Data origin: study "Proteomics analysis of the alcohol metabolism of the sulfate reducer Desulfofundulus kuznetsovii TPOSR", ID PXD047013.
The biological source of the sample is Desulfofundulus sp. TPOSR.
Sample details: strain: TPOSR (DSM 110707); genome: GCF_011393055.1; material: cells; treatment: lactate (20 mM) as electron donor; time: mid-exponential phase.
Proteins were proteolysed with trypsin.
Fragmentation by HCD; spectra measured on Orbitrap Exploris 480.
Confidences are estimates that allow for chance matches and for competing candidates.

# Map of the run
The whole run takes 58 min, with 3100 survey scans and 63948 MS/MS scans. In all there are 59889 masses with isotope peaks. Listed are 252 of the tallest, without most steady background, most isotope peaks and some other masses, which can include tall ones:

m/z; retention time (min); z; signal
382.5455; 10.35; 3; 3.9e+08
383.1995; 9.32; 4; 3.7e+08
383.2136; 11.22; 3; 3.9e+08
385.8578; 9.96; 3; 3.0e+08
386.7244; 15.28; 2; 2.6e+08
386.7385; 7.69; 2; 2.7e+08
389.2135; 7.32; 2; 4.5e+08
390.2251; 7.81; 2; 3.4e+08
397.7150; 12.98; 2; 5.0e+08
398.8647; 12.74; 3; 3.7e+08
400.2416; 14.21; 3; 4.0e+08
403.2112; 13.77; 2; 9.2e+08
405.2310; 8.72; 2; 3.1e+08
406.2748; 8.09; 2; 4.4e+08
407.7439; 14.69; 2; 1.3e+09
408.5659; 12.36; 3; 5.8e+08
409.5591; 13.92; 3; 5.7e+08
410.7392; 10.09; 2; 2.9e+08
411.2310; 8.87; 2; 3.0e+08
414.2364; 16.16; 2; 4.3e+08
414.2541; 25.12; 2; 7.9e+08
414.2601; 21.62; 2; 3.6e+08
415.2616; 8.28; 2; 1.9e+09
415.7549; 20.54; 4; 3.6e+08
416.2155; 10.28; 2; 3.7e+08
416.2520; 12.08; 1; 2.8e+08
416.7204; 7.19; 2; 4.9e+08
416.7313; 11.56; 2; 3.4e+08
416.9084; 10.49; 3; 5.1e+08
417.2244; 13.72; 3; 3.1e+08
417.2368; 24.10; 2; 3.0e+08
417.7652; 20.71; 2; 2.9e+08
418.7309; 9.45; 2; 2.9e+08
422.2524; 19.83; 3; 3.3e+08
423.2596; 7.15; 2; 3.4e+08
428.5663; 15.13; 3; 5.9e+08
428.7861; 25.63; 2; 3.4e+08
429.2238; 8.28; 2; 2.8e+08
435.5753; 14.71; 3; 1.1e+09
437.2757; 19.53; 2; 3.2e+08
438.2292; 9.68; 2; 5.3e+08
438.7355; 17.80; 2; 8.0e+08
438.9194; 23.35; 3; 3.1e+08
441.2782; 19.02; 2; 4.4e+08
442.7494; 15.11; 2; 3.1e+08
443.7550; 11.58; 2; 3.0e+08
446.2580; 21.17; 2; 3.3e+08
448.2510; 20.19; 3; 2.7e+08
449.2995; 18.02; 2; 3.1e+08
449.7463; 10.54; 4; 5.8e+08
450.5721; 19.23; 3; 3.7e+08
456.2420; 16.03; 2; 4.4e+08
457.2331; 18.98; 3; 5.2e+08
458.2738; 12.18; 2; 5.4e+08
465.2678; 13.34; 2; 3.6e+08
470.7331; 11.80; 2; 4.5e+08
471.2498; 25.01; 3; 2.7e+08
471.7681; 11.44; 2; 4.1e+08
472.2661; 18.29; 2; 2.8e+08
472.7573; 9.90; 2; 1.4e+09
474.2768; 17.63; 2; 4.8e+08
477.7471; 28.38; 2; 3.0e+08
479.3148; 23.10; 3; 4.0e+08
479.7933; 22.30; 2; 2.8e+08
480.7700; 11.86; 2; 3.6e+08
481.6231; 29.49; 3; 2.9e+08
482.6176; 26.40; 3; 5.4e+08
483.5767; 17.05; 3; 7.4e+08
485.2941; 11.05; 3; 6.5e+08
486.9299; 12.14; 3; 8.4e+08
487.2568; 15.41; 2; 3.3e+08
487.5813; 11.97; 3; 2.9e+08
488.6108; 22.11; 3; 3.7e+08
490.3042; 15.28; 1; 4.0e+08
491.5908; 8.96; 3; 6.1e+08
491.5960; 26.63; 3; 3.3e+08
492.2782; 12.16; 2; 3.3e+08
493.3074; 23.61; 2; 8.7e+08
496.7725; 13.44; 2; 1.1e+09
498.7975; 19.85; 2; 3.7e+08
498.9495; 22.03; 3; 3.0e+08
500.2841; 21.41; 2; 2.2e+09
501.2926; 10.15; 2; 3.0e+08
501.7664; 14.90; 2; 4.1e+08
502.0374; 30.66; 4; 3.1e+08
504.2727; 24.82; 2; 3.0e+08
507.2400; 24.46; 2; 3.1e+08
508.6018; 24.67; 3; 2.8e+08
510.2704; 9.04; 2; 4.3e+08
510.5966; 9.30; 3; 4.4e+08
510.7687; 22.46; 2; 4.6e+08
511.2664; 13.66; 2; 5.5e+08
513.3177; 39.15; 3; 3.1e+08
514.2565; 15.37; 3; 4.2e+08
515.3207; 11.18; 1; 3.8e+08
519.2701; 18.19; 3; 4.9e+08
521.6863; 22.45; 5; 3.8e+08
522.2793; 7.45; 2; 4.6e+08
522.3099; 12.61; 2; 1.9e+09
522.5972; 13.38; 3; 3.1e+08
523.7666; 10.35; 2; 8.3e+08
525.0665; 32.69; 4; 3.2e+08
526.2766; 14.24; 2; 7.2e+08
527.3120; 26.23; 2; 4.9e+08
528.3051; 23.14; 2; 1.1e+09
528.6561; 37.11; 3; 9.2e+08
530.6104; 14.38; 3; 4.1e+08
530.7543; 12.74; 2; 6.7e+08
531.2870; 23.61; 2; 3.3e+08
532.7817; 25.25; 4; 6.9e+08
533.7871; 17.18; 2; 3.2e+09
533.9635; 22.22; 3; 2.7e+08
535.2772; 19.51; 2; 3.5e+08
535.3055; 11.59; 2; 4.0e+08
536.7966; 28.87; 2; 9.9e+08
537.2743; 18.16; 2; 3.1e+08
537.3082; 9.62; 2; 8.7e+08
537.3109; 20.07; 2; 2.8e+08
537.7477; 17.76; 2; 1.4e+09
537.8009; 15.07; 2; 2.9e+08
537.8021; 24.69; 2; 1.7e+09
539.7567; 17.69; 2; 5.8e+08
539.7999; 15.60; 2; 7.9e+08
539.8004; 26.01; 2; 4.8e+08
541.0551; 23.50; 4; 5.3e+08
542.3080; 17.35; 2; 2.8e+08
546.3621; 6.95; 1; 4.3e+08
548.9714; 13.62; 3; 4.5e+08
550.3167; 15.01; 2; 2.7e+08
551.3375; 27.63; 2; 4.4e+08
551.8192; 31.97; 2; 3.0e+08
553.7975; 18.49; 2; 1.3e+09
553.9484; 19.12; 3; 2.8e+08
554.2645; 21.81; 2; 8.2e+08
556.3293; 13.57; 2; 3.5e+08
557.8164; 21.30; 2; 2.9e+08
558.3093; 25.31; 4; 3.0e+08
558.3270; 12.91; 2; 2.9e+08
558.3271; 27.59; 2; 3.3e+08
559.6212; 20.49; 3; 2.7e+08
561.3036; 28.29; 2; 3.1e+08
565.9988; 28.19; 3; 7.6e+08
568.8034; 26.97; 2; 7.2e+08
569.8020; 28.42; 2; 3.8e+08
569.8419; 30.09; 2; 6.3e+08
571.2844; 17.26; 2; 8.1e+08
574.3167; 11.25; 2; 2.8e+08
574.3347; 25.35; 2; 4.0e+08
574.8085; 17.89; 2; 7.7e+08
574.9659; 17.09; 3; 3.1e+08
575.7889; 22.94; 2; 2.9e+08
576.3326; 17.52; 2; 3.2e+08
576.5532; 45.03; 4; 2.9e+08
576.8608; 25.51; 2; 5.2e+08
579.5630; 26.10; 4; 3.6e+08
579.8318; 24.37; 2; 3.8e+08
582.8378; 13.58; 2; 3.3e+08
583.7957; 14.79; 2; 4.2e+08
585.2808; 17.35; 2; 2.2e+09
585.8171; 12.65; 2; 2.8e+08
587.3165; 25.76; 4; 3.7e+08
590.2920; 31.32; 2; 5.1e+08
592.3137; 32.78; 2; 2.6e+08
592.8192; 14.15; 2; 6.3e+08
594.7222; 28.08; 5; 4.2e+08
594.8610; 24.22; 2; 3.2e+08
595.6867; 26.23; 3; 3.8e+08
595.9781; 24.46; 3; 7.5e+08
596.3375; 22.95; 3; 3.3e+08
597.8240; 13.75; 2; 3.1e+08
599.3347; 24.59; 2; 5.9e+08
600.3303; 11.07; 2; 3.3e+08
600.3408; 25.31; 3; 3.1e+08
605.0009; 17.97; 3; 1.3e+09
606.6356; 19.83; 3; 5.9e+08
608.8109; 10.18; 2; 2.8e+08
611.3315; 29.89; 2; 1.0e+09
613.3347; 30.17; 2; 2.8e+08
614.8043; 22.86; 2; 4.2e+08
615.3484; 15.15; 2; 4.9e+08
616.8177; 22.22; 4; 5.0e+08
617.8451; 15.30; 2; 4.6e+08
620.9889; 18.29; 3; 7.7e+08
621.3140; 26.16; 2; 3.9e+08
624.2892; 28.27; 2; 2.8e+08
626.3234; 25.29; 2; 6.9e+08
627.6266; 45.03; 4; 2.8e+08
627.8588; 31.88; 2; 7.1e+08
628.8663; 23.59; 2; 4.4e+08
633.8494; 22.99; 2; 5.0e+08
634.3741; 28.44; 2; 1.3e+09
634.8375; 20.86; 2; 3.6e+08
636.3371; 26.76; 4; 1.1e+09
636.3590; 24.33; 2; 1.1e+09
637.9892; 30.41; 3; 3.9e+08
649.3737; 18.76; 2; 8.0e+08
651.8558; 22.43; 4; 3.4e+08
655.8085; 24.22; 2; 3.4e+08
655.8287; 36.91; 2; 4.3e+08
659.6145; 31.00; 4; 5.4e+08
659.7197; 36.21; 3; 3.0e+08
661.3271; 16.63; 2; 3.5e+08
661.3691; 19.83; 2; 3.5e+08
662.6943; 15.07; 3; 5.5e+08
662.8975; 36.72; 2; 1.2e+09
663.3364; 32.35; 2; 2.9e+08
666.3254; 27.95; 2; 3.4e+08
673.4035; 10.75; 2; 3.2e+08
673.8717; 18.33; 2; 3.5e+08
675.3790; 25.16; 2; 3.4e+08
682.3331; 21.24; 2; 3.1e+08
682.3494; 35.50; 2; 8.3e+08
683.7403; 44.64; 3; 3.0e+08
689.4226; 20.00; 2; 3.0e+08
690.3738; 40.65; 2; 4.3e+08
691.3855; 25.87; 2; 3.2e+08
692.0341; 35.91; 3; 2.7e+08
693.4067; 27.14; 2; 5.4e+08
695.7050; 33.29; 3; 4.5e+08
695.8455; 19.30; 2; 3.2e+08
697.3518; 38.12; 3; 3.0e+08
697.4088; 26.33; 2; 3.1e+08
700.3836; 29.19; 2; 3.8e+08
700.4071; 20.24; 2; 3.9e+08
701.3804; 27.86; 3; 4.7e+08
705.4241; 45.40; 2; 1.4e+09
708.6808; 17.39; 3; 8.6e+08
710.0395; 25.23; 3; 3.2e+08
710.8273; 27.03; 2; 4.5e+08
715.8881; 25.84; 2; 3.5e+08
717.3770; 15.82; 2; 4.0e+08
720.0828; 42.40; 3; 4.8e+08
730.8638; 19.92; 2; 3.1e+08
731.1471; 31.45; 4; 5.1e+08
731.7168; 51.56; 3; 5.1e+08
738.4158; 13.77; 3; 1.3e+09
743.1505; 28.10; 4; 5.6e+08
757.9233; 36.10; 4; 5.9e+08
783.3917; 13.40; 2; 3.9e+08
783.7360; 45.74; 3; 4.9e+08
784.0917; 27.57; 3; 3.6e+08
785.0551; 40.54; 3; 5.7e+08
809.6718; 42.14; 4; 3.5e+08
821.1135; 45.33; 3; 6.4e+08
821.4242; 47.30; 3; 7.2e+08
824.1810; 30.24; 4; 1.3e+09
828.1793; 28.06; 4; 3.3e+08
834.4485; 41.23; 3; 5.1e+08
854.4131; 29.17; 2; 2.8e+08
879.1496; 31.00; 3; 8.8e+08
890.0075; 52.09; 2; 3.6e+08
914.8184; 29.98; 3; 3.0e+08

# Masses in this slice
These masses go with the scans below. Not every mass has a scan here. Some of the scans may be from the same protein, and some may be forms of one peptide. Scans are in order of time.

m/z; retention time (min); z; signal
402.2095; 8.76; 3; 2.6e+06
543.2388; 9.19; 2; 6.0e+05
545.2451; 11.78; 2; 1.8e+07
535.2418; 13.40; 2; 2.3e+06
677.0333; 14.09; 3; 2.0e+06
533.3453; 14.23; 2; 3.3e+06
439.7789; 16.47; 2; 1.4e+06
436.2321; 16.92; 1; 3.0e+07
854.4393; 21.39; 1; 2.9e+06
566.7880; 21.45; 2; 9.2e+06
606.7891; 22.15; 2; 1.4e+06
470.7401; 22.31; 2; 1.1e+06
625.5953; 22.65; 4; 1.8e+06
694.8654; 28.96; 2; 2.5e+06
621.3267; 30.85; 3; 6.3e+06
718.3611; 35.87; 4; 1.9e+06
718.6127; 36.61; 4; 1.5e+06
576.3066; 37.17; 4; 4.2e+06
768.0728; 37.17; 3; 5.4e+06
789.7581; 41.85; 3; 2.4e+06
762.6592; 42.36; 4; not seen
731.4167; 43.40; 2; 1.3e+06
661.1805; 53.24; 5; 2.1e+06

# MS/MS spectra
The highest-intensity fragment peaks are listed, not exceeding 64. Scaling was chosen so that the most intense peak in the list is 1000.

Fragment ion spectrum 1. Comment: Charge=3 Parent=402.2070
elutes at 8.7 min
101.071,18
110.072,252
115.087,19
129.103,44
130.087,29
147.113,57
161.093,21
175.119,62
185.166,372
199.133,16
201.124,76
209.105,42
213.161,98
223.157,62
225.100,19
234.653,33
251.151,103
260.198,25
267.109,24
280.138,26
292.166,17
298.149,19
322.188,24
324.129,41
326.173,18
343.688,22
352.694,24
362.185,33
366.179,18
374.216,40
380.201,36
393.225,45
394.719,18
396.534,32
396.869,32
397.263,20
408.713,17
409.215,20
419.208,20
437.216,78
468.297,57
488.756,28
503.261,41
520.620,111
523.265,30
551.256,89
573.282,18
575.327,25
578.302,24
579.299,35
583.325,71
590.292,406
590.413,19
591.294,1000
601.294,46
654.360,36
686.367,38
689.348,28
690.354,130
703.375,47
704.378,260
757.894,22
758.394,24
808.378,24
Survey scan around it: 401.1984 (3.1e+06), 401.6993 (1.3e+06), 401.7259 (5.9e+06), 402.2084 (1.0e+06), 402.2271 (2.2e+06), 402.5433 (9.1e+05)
Best hit: HLEGNADAHIK (prob. 90%)
From: Secondary thiamine-phosphate synthase enzyme (SAMN02745219_03077, A0A1M6L7W2, Desulfofundulus thermosubterraneus)
Peak assignments:
147.113	y1
260.198	y2
397.263	y3
199.133	y3++
468.297	y4
234.653	y4++
583.325	y5
292.166	y5++
654.360	y6
251.151	b2
380.201	b3
437.216	b4
551.256	b5
808.378	b8
129.103	y1-H2O
130.087	y1-NH3
362.185	b3-H2O
419.208	b4-H2O
223.157	a2
523.265	a5
396.534	p-NH3+++
322.188	int(AHI)
110.072	imm(H)
396.869	p-NH3+++ iso1

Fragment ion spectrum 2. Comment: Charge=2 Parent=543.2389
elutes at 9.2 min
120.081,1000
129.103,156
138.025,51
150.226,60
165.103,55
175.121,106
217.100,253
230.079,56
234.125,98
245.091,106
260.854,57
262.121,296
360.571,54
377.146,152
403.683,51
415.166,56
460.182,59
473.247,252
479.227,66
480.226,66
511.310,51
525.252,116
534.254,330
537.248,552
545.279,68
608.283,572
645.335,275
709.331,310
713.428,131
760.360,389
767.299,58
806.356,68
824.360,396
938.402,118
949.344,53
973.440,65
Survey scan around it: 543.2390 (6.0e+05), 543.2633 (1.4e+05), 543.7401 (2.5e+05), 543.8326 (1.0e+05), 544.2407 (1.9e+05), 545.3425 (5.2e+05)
Best hit: FNDTAGSM(ox)AR (prob. 99%)
From: endopeptidase La (SAMN02745219_00817, A0A1M6D3Z8, Desulfofundulus thermosubterraneus)
Peak assignments:
175.121	y1
480.226	y4
537.248	y5
608.283	y6
709.331	y7
824.360	y8
938.402	y9
262.121	b2
377.146	b3
473.247	y5-CH4SO
645.335	y7-CH4SO
760.360	y8-CH4SO
806.356	y8-H2O
403.683	y8-H2O++
245.091	b2-NH3
460.182	b4-H2O
234.125	a2
230.079	int(ND)
120.081	imm(F)

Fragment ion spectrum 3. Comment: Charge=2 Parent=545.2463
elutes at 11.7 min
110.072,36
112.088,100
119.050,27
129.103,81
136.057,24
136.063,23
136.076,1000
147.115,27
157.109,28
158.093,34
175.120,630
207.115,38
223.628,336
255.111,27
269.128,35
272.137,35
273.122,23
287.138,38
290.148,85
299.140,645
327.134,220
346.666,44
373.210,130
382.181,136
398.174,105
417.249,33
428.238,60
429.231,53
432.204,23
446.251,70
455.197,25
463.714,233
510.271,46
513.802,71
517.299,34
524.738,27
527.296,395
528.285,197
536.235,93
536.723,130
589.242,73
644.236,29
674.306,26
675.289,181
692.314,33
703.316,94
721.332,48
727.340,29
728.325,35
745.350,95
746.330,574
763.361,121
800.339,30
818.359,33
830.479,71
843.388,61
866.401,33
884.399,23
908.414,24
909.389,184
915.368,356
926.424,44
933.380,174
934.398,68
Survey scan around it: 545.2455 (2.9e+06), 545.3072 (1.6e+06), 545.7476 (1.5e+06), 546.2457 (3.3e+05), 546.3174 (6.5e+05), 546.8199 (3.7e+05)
Best hit: YYAMDRDR (prob. 99%)
From: 2,3-bisphosphoglycerate-independent phosphoglycerate mutase (gpmI, A0A1M6C4R3, Desulfofundulus thermosubterraneus)
Peak assignments:
175.120	y1
290.148	y2
446.251	y3
692.314	y5
346.666	y5++
763.361	y6
382.181	y6++
926.424	y7
463.714	y7++
327.134	b2
398.174	b3
644.236	b5
800.339	b6
915.368	b7
157.109	y1-H2O
158.093	y1-NH3
272.137	y2-H2O
273.122	y2-NH3
428.238	y3-H2O
429.231	y3-NH3
674.306	y5-H2O
675.289	y5-NH3
745.350	y6-H2O
746.330	y6-NH3
908.414	y7-H2O
909.389	y7-NH3
455.197	y7-NH3++
299.140	a2
536.235	p-H2O++
536.723	p-NH3++
112.088	imm(R-NH3)
136.076	imm(Y)

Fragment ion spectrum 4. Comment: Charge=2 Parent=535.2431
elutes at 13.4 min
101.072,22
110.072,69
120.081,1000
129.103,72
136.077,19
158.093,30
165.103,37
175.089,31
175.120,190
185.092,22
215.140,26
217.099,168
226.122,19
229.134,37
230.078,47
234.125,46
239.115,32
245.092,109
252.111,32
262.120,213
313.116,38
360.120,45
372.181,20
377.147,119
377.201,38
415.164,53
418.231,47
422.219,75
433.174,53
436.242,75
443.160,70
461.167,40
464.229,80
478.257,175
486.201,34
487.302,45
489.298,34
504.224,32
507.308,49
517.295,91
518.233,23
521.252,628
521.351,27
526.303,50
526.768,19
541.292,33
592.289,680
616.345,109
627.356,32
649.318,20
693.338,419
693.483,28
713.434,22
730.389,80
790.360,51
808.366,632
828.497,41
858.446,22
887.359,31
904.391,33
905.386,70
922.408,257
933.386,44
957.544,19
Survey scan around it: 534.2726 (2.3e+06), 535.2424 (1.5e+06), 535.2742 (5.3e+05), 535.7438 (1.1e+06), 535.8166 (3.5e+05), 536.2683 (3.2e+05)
Compared with scan 2, this peptide measures about 15.99 Da lighter. Recurring here: that scan's b2, b3 and y1. Shifted by that mass: that scan's y4 to 464.229, y5 to 521.252, y6 to 592.289, y7 to 693.338, y8 to 808.366.
Best hit: FNDTAGSMAR (prob. 99%)
From: endopeptidase La (SAMN02745219_00817, A0A1M6D3Z8, Desulfofundulus thermosubterraneus)
Peak assignments:
175.120	y1
377.201	y3
464.229	y4
521.252	y5
592.289	y6
693.338	y7
808.366	y8
922.408	y9
262.120	b2
377.147	b3
158.093	y1-NH3
504.224	y5-NH3
790.360	y8-H2O
904.391	y9-H2O
905.386	y9-NH3
245.092	b2-NH3
360.120	b3-NH3
461.167	b4-NH3
234.125	a2
230.078	int(ND)
120.081	imm(F)

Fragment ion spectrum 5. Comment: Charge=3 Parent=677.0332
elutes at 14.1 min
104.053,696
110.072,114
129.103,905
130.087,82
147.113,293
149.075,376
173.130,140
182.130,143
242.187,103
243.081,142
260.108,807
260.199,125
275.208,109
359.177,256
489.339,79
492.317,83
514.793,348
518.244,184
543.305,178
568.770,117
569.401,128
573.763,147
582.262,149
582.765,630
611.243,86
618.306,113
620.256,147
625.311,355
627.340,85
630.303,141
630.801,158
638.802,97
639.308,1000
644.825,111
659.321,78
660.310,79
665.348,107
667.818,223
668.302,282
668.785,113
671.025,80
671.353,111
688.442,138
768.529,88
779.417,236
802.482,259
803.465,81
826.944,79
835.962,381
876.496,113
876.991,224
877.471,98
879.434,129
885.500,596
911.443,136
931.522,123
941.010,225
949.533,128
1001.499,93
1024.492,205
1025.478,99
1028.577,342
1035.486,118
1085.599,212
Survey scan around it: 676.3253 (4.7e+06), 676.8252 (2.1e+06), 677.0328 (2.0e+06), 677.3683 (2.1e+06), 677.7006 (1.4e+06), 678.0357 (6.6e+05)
Best hit: MQVLKE(me)NSGPENAQTLKK (prob. 50%); alternatively MQVLK(me)ENSGPENAQTLKK (prob. 40%)
Localization is not certain.
From: endopeptidase La (SAMN02745219_00817, A0A1M6D3Z8, Desulfofundulus thermosubterraneus)
Peak assignments (top candidate):
147.113	y1
275.208	y2
489.339	y4
688.442	y6
802.482	y7
931.522	y8
1028.577	y9
514.793	y9++
1085.599	y10
543.305	y10++
779.417	y14++
835.962	y15++
885.500	y16++
949.533	y17++
260.108	b2
359.177	b3
1001.499	b9
129.103	y1-H2O
130.087	y1-NH3
826.944	y15-H2O++
876.496	y16-H2O++
876.991	y16-NH3++
941.010	y17-NH3++
243.081	b2-NH3
671.025	p-H2O+++
671.353	p-NH3+++
242.187	int(LK)
104.053	imm(M)

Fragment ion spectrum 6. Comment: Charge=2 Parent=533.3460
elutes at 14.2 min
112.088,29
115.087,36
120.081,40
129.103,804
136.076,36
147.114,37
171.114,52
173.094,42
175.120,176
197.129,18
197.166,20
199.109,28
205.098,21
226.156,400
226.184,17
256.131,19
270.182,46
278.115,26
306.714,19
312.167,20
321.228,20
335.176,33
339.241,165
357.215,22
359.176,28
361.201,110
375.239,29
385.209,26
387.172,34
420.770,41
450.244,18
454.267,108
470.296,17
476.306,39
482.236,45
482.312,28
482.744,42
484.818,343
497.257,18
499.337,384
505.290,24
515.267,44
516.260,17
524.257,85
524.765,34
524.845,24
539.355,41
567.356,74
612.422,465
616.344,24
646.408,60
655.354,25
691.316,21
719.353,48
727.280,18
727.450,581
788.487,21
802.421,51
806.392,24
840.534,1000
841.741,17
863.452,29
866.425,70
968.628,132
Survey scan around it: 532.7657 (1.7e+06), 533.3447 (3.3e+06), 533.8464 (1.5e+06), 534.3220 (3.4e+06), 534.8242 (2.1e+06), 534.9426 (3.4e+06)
Best hit: PKIDIPVKR (prob. 99%)
From: Uncharacterized protein (GFC01_13580, A0A6N7IVU6, Desulfofundulus thermobenzoicus)
Peak assignments:
175.120	y1
499.337	y4
612.422	y5
306.714	y5++
727.450	y6
840.534	y7
420.770	y7++
968.628	y8
484.818	y8++
226.156	b2
339.241	b3
454.267	b4
567.356	b5
482.312	y4-NH3
476.306	y8-NH3++
321.228	b3-H2O
539.355	a5
197.129	int(PV)
357.215	int(KID)
470.296	int(KIDI)
112.088	imm(R-NH3)

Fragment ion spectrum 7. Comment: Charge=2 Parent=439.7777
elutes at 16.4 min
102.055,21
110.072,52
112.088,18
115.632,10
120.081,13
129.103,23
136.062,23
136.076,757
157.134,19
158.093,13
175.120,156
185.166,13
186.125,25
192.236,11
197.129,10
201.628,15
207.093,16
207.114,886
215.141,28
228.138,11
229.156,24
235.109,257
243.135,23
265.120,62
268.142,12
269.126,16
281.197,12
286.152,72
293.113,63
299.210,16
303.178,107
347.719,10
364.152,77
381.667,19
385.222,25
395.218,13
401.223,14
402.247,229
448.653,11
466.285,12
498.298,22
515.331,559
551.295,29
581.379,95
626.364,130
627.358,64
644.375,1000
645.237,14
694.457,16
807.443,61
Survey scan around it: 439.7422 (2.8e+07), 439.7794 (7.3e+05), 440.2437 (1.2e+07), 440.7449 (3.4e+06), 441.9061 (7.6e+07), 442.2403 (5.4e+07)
Best hit: unidentified

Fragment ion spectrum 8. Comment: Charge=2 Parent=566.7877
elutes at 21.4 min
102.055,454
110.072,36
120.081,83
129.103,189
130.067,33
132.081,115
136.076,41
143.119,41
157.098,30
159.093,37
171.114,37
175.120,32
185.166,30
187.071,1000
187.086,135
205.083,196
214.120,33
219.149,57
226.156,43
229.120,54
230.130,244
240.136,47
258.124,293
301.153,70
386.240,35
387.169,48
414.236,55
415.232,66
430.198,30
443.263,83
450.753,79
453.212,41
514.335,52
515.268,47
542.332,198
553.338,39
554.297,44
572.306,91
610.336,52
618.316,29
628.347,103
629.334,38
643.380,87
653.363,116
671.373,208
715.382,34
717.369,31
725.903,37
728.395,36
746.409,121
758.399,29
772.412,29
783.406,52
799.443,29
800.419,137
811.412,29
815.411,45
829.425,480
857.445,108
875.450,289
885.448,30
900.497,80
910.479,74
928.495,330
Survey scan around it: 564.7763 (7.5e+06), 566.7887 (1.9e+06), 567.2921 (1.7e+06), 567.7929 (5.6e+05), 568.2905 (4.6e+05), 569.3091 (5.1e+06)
Best hit: AWEKLSGGVEG (prob. 99%)
From: O-acetyl-ADP-ribose deacetylase (GFC01_14830, A0A6N7IUC8, Desulfofundulus thermobenzoicus)
Peak assignments:
205.083	y2
618.316	y7
746.409	y8
875.450	y9
258.124	b2
387.169	b3
515.268	b4
628.347	b5
715.382	b6
772.412	b7
829.425	b8
928.495	b9
187.071	y2-H2O
728.395	y8-H2O
857.445	y9-H2O
610.336	b5-H2O
811.412	b8-H2O
910.479	b9-H2O
230.130	a2
900.497	a9
129.103	int(GV-CO)
157.098	int(GV)
214.120	int(GGV)
229.120	int(VE)
301.153	int(SGGV)
386.240	int(KLSG)
102.055	imm(E)
159.093	imm(W)

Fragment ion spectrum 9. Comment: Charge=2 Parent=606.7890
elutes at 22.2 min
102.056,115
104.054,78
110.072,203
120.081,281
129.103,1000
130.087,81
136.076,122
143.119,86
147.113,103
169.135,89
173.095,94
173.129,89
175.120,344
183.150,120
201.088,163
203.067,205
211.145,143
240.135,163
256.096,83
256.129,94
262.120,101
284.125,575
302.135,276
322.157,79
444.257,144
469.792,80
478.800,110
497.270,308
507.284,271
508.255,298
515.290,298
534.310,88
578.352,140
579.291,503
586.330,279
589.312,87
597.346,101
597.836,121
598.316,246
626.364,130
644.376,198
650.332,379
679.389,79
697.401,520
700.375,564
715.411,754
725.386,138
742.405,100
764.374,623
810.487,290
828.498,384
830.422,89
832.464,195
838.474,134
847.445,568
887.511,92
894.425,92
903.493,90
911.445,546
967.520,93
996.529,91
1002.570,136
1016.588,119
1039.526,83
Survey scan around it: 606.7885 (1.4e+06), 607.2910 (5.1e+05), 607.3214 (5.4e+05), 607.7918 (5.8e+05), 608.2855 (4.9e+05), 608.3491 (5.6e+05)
Best hit: DSVFNAASVM(ox)R (prob. 99%)
From: endopeptidase La (SAMN02745219_00817, A0A1M6D3Z8, Desulfofundulus thermosubterraneus)
Peak assignments:
175.120	y1
322.157	y2
508.255	y4
579.291	y5
650.332	y6
764.374	y7
911.445	y8
203.067	b2
302.135	b3
444.257	y4-CH4SO
586.330	y6-CH4SO
700.375	y7-CH4SO
847.445	y8-CH4SO
894.425	y8-NH3
284.125	b3-H2O
104.054	imm(M)
120.081	imm(F)

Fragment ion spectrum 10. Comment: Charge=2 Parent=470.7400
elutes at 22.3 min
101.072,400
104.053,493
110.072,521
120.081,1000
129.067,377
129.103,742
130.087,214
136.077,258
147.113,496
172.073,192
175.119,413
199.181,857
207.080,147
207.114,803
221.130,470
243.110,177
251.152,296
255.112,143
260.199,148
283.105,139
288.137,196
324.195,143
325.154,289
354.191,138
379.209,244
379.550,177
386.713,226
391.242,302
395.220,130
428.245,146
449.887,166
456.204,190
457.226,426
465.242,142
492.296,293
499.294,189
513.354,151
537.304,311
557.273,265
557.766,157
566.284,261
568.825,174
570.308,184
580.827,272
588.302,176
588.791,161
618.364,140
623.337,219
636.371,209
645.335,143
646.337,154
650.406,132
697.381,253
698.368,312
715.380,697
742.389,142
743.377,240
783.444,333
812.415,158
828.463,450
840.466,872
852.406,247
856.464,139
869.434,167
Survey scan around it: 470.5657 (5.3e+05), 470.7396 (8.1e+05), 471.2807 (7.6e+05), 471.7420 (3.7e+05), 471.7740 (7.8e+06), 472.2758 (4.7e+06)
Best hit: AGNGALHLMG (prob. 99%)
From: 2,3-bisphosphoglycerate-independent phosphoglycerate mutase (gpmI, A0A1M6C4R3, Desulfofundulus thermosubterraneus)
Peak assignments:
207.080	y2
457.226	y4
570.308	y5
698.368	y7
812.415	y8
869.434	y9
129.067	b2
243.110	b3
852.406	y9-NH3
283.105	b4-NH3
101.072	a2
104.053	imm(M)
110.072	imm(H)

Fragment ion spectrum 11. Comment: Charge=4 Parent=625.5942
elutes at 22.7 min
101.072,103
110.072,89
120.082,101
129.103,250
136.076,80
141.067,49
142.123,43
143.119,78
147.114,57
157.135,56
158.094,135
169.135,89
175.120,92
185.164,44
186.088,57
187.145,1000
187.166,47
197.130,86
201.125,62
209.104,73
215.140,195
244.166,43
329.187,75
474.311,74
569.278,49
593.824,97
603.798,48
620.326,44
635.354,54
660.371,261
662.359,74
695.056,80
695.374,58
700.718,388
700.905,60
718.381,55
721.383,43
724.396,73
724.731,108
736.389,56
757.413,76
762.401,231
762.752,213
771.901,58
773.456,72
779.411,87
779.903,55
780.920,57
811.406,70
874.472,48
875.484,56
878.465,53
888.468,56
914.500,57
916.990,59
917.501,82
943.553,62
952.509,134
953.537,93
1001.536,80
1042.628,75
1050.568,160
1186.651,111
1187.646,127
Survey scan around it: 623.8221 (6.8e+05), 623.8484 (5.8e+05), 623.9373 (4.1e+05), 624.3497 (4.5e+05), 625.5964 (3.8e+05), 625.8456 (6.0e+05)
Best hit: TINAPVAFKPHHPTNTLGEVISR (prob. 99%)
From: 2,3-bisphosphoglycerate-independent phosphoglycerate mutase (gpmI, A0A1M6C4R3, Desulfofundulus thermosubterraneus)
Peak assignments:
175.120	y1
474.311	y4
660.371	y6
773.456	y7
1186.651	y11
593.824	y11++
662.359	y12++
779.411	y14++
916.990	y16++
952.509	y17++
635.354	y17+++
1050.568	y19++
700.718	y19+++
724.396	y20+++
762.401	y21+++
215.140	b2
329.187	b3
158.094	y1-NH3
197.130	b2-H2O
187.145	a2
186.088	int(NA)
201.125	int(IS)
110.072	imm(H)
120.082	imm(F)
724.731	y20+++ iso1
1187.646	y11 iso1

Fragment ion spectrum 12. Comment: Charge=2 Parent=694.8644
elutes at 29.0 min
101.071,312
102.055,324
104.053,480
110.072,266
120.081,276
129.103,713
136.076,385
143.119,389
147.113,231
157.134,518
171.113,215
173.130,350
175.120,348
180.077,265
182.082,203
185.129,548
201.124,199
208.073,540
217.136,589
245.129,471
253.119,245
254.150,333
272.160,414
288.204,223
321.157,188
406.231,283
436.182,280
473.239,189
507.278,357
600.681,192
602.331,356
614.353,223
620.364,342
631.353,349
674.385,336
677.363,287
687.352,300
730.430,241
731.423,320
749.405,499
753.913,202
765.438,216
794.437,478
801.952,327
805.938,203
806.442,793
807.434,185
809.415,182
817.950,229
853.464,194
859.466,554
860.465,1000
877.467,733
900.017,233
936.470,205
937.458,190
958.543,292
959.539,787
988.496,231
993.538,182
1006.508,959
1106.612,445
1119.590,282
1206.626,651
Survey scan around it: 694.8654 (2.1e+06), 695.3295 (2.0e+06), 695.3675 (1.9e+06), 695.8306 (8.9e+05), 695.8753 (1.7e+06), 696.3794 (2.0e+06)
Best hit: DAPFVEVNGTALR (prob. 90%)
From: endopeptidase La (SAMN02745219_00817, A0A1M6D3Z8, Desulfofundulus thermosubterraneus)
Peak assignments:
175.120	y1
288.204	y2
631.353	y6
730.430	y7
859.466	y8
958.543	y9
102.055	imm(E)
120.081	imm(F)

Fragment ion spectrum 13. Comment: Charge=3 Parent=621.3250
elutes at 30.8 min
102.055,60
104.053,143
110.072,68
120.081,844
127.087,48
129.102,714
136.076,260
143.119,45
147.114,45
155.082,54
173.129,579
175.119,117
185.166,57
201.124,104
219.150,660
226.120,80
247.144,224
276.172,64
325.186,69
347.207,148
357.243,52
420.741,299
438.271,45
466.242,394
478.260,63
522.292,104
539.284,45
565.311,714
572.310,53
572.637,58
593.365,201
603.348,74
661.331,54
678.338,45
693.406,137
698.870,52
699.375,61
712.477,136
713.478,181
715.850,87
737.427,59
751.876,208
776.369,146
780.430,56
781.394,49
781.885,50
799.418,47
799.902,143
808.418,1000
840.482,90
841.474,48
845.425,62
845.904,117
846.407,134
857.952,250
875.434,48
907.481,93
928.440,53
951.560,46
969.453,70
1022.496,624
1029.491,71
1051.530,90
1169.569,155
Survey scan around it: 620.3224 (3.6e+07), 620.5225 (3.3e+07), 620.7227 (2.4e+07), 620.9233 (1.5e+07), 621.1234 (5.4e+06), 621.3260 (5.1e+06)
Best hit: FVLFREDDFKVYQR (prob. 99%)
From: O-acetyl-ADP-ribose deacetylase (GFC01_14830, A0A6N7IUC8, Desulfofundulus thermobenzoicus)
Peak assignments:
175.119	y1
466.242	y3
565.311	y4
693.406	y5
347.207	y5++
840.482	y6
420.741	y6++
478.260	y7++
678.338	y10++
751.876	y11++
808.418	y12++
539.284	y12+++
857.952	y13++
247.144	b2
1022.496	b8
1169.569	b9
698.870	b11++
799.418	y12-H2O++
799.902	y12-NH3++
219.150	a2
276.172	int(FK)
102.055	imm(E)
120.081	imm(F)
136.076	imm(Y)
699.375	b11++ iso1

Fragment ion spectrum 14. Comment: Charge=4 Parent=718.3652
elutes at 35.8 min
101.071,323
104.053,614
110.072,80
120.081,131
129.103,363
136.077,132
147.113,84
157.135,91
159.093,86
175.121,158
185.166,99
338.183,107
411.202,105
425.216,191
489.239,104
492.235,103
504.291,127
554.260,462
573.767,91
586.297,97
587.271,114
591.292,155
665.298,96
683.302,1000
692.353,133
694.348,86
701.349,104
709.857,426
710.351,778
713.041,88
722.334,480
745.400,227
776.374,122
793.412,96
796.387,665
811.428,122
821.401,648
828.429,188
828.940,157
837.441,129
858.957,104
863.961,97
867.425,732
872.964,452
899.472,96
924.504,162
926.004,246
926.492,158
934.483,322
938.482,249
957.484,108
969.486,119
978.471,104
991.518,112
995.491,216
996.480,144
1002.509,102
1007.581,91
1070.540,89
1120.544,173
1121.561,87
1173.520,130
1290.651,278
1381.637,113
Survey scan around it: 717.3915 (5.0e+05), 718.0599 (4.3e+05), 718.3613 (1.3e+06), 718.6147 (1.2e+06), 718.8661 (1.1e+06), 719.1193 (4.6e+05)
Best hit: RAYEAMVLGEGLKAPSAM(ox)QALEEAYR (prob. 90%)
From: 2,3-bisphosphoglycerate-independent phosphoglycerate mutase (gpmI, A0A1M6C4R3, Desulfofundulus thermosubterraneus)
Peak assignments:
175.121	y1
338.183	y2
1381.637	y12
591.292	b5
722.334	b6
821.401	b7
411.202	b7++
934.483	b8
991.518	b9
1120.544	b10
1290.651	b12
745.400	b14++
837.441	b16++
872.964	b17++
867.425	y16-NH3++
828.429	b16-H2O++
828.940	b16-NH3++
863.961	b17-H2O++
957.484	p+++
101.071	imm(Q)
104.053	imm(M)
136.077	imm(Y)

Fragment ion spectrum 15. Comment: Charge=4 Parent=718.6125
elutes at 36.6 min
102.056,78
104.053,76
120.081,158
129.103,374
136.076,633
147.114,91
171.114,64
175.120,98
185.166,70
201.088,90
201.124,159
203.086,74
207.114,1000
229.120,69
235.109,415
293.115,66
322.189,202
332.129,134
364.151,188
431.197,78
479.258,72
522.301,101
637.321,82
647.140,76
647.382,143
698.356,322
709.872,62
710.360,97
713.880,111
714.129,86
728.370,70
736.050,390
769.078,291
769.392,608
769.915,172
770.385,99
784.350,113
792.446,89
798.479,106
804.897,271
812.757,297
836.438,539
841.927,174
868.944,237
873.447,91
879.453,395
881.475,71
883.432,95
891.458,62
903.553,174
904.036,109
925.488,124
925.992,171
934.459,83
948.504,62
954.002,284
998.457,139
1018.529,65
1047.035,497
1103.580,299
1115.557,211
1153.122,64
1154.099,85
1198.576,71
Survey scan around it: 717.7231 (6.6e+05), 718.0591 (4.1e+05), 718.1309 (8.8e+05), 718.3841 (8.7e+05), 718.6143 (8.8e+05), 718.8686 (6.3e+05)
Best hit: AYEAMVLGEGLKAPSAM(ox)QALEEAYRR via the M+1 peak (prob. 85%)
From: 2,3-bisphosphoglycerate-independent phosphoglycerate mutase (gpmI, A0A1M6C4R3, Desulfofundulus thermosubterraneus)
Peak assignments:
175.120	y1
769.392	y13++
804.897	y14++
868.944	y15++
925.488	y16++
954.002	y17++
1018.529	y18++
1047.035	y19++
698.356	y19+++
1103.580	y20++
736.050	y20+++
1153.122	y21++
769.078	y21+++
812.757	y22+++
836.438	y23+++
879.453	y24+++
235.109	b2
364.151	b3
207.114	a2
171.114	int(LG)
201.088	int(EA)
203.086	int(AM)
293.115	int(YE)
332.129	int(EAM)
431.197	int(EAMV)
102.056	imm(E)
104.053	imm(M)
136.076	imm(Y)
925.992	y16++ iso1

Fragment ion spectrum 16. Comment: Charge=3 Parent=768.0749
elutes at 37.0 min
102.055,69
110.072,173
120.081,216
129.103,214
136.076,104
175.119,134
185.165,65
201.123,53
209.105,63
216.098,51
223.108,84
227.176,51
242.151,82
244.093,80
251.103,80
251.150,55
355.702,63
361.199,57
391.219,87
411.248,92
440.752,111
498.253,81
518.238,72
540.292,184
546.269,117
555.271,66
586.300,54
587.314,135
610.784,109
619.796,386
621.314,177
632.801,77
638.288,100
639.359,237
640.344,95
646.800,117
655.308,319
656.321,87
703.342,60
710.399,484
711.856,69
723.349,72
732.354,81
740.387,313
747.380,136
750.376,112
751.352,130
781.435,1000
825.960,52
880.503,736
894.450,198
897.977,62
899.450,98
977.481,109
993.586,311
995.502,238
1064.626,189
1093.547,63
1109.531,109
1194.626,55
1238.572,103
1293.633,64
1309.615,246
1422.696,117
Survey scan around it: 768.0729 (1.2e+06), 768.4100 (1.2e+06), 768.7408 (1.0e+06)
Best hit: AIRDGSFFTNEALVAAVEHVR (prob. 99%)
From: 2,3-bisphosphoglycerate-independent phosphoglycerate mutase (gpmI, A0A1M6C4R3, Desulfofundulus thermosubterraneus)
Peak assignments:
175.119	y1
411.248	y3
540.292	y4
639.359	y5
710.399	y6
355.702	y6++
781.435	y7
391.219	y7++
880.503	y8
440.752	y8++
993.586	y9
1064.626	y10
747.380	b7
894.450	b8
995.502	b9
498.253	b9++
1109.531	b10
555.271	b10++
1238.572	b11
619.796	b11++
1309.615	b12
655.308	b12++
1422.696	b13
711.856	b13++
977.481	b9-H2O
546.269	b10-H2O++
610.784	b11-H2O++
646.800	b12-NH3++
703.342	b13-NH3++
216.098	int(TN)
242.151	int(VAA)
244.093	int(NE)
102.055	imm(E)
110.072	imm(H)
120.081	imm(F)

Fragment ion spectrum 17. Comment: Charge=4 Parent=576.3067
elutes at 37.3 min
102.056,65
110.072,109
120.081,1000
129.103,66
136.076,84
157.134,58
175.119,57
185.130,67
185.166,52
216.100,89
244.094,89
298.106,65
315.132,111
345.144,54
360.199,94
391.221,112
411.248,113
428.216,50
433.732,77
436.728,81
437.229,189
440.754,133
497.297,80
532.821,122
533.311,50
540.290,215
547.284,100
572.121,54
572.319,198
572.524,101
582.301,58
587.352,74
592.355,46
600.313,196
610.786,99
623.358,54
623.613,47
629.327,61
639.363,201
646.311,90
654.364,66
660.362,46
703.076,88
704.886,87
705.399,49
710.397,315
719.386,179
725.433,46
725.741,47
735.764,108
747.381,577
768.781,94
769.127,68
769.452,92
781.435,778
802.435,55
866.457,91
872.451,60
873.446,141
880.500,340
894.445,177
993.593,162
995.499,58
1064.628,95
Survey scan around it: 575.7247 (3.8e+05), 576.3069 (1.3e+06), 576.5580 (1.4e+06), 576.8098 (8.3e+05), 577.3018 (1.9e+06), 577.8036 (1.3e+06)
Same neutral mass as scan 16, in a different charge state and at about the same time. The peaks in common include scan 16's y5, y6, y7, y7++, y8, y8++, y9 and y10.
Best hit: AIRDGSFFTNEALVAAVEHVR (prob. 99%)
From: 2,3-bisphosphoglycerate-independent phosphoglycerate mutase (gpmI, A0A1M6C4R3, Desulfofundulus thermosubterraneus)
Peak assignments:
175.119	y1
411.248	y3
540.290	y4
639.363	y5
710.397	y6
781.435	y7
391.221	y7++
880.500	y8
440.754	y8++
993.593	y9
497.297	y9++
1064.628	y10
532.821	y10++
654.364	y12++
704.886	y13++
185.130	b2
600.313	b6
747.381	b7
894.445	b8
995.499	b9
582.301	b6-H2O
610.786	b11-H2O++
646.311	b12-H2O++
873.446	b17-NH3++
157.134	a2
572.319	a6
719.386	a7
866.457	a8
216.100	int(TN)
244.094	int(NE)
315.132	int(NEA)
345.144	int(TNE)
428.216	int(NEAL)
102.056	imm(E)
110.072	imm(H)
120.081	imm(F)

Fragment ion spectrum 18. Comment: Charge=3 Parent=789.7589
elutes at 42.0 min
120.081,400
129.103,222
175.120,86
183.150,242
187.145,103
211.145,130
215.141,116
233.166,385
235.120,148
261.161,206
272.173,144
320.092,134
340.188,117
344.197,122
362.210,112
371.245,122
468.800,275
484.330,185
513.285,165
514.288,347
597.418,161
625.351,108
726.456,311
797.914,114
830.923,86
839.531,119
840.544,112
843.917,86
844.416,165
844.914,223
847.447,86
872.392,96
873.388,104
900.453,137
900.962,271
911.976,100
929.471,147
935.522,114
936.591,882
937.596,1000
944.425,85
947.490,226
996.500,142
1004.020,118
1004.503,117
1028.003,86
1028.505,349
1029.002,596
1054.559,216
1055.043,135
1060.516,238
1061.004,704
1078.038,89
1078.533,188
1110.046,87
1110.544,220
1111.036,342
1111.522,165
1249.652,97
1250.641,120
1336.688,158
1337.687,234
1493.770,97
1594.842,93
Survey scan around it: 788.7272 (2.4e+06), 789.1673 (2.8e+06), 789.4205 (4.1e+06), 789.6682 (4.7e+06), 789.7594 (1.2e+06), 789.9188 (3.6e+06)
Best hit: no confident match

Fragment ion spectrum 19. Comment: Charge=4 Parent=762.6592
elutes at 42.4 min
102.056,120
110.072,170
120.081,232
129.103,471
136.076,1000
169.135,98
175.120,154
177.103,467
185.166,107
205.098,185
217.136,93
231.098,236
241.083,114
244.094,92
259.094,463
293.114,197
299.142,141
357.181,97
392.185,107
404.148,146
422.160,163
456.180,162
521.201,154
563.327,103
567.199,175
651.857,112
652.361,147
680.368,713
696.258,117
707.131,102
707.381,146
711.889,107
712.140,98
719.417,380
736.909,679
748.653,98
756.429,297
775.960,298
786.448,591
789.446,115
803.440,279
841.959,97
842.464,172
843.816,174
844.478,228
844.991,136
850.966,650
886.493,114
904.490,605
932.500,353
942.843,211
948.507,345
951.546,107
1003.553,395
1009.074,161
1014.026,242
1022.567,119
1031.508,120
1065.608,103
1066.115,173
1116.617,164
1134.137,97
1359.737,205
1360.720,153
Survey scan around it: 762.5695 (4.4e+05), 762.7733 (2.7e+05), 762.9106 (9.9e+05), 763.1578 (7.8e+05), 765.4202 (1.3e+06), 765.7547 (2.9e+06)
Best hit: GFEGQYVHLDLTHLGEALVAERLPQVR (prob. 90%)
From: succinate dehydrogenase (SAMN02745219_00429, A0A1M6BKN0, Desulfofundulus thermosubterraneus)
Peak assignments:
175.120	y1
719.417	y13++
775.960	y14++
844.478	y15++
563.327	y15+++
951.546	y17++
1009.074	y18++
1065.608	y19++
1134.137	y20++
756.429	y20+++
789.446	y21+++
843.816	y22+++
886.493	y23+++
948.507	y25+++
205.098	b2
1031.508	b9
177.103	a2
102.056	imm(E)
110.072	imm(H)
120.081	imm(F)
136.076	imm(Y)
1066.115	y19++ iso1

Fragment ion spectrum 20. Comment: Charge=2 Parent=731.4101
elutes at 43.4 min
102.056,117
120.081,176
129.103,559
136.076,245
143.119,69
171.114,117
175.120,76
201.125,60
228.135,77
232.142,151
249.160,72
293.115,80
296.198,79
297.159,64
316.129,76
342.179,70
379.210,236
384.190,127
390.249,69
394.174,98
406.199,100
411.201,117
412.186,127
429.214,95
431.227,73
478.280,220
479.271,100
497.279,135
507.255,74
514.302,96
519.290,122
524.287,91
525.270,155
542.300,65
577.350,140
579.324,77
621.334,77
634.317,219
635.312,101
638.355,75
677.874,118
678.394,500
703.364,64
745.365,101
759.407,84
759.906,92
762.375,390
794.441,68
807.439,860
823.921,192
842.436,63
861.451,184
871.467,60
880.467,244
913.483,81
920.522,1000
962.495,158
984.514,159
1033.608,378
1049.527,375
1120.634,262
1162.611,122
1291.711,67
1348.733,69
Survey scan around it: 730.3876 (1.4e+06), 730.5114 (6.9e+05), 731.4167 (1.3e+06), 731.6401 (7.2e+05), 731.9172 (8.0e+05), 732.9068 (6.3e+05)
Best hit: LGGNSLLETVVFGR (prob. 99%)
From: succinate dehydrogenase (SAMN02745219_00429, A0A1M6BKN0, Desulfofundulus thermosubterraneus)
Peak assignments:
175.120	y1
232.142	y2
379.210	y3
478.280	y4
577.350	y5
678.394	y6
807.439	y7
920.522	y8
1033.608	y9
1120.634	y10
1291.711	y12
1348.733	y13
171.114	b2
228.135	b3
342.179	b4
429.214	b5
542.300	b6
411.201	b5-H2O
412.186	b5-NH3
524.287	b6-H2O
525.270	b6-NH3
638.355	b7-NH3
143.119	a2
514.302	a6
201.125	int(SL)
316.129	int(GGNS)
102.056	imm(E)
120.081	imm(F)

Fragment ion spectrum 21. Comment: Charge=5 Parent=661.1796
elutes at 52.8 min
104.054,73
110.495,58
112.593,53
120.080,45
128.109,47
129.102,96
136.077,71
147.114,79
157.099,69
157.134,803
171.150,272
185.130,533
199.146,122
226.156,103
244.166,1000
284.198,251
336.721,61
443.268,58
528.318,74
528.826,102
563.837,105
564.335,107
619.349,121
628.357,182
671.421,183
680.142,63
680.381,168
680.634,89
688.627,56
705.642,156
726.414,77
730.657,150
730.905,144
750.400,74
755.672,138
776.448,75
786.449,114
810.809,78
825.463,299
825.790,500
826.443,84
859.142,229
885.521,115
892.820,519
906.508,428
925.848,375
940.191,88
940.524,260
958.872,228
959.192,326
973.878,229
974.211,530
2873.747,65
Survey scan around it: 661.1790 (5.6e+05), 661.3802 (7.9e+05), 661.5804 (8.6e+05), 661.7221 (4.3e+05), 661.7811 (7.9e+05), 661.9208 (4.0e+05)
Best hit: no peptide assigned

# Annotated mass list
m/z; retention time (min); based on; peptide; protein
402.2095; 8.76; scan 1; HLEGNADAHIK; Secondary thiamine-phosphate synthase enzyme (A0A1M6L7W2)
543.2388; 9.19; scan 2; FNDTAGSM(ox)AR; endopeptidase La (A0A1M6D3Z8)
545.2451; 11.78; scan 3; YYAMDRDR; gpmI
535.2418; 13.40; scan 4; FNDTAGSMAR; endopeptidase La (A0A1M6D3Z8)
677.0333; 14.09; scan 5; MQVLKE(me)NSGPENAQTLKK (site uncertain); endopeptidase La (A0A1M6D3Z8)
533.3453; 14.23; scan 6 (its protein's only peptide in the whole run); PKIDIPVKR; Uncharacterized protein (A0A6N7IVU6) (rests on one peptide)
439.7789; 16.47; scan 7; unknown; -
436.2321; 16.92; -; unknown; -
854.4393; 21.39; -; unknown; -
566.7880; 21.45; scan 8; AWEKLSGGVEG; O-acetyl-ADP-ribose deacetylase (A0A6N7IUC8)
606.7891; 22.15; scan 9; DSVFNAASVM(ox)R; endopeptidase La (A0A1M6D3Z8)
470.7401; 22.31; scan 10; AGNGALHLMG; gpmI
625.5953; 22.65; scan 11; TINAPVAFKPHHPTNTLGEVISR; gpmI
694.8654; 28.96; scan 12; DAPFVEVNGTALR; endopeptidase La (A0A1M6D3Z8)
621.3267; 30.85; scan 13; FVLFREDDFKVYQR; O-acetyl-ADP-ribose deacetylase (A0A6N7IUC8)
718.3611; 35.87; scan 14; RAYEAMVLGEGLKAPSAM(ox)QALEEAYR; gpmI
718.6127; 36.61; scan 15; AYEAMVLGEGLKAPSAM(ox)QALEEAYRR via the M+1 peak; gpmI
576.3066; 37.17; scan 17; AIRDGSFFTNEALVAAVEHVR; gpmI
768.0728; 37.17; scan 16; AIRDGSFFTNEALVAAVEHVR; gpmI
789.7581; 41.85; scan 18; unknown; -
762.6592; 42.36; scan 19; GFEGQYVHLDLTHLGEALVAERLPQVR; succinate dehydrogenase (A0A1M6BKN0)
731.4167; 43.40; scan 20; LGGNSLLETVVFGR; succinate dehydrogenase (A0A1M6BKN0)
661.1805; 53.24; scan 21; unknown; -

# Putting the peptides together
- Scans 2, 4, 5, 9 and 12: 4 peptides of endopeptidase La (SAMN02745219_00817, A0A1M6D3Z8, Desulfofundulus thermosubterraneus). These scans cover residues 134-151, 233-245 and 501-521 of its 637 residues.
- Scans 3, 10, 11, 14, 15, 16 and 17: 6 peptides of 2,3-bisphosphoglycerate-independent phosphoglycerate mutase (gpmI, A0A1M6C4R3, Desulfofundulus thermosubterraneus). These scans cover residues 87-117, 188-195, 202-228 and 301-323 of its 515 residues.
- Scans 8 and 13: 2 peptides of O-acetyl-ADP-ribose deacetylase (GFC01_14830, A0A6N7IUC8, Desulfofundulus thermobenzoicus). These scans cover residues 161-185 of its 185 residues.
- Scans 19 and 20: 2 peptides of succinate dehydrogenase (SAMN02745219_00429, A0A1M6BKN0, Desulfofundulus thermosubterraneus). These scans cover residues 287-313 and 372-385 of its 560 residues.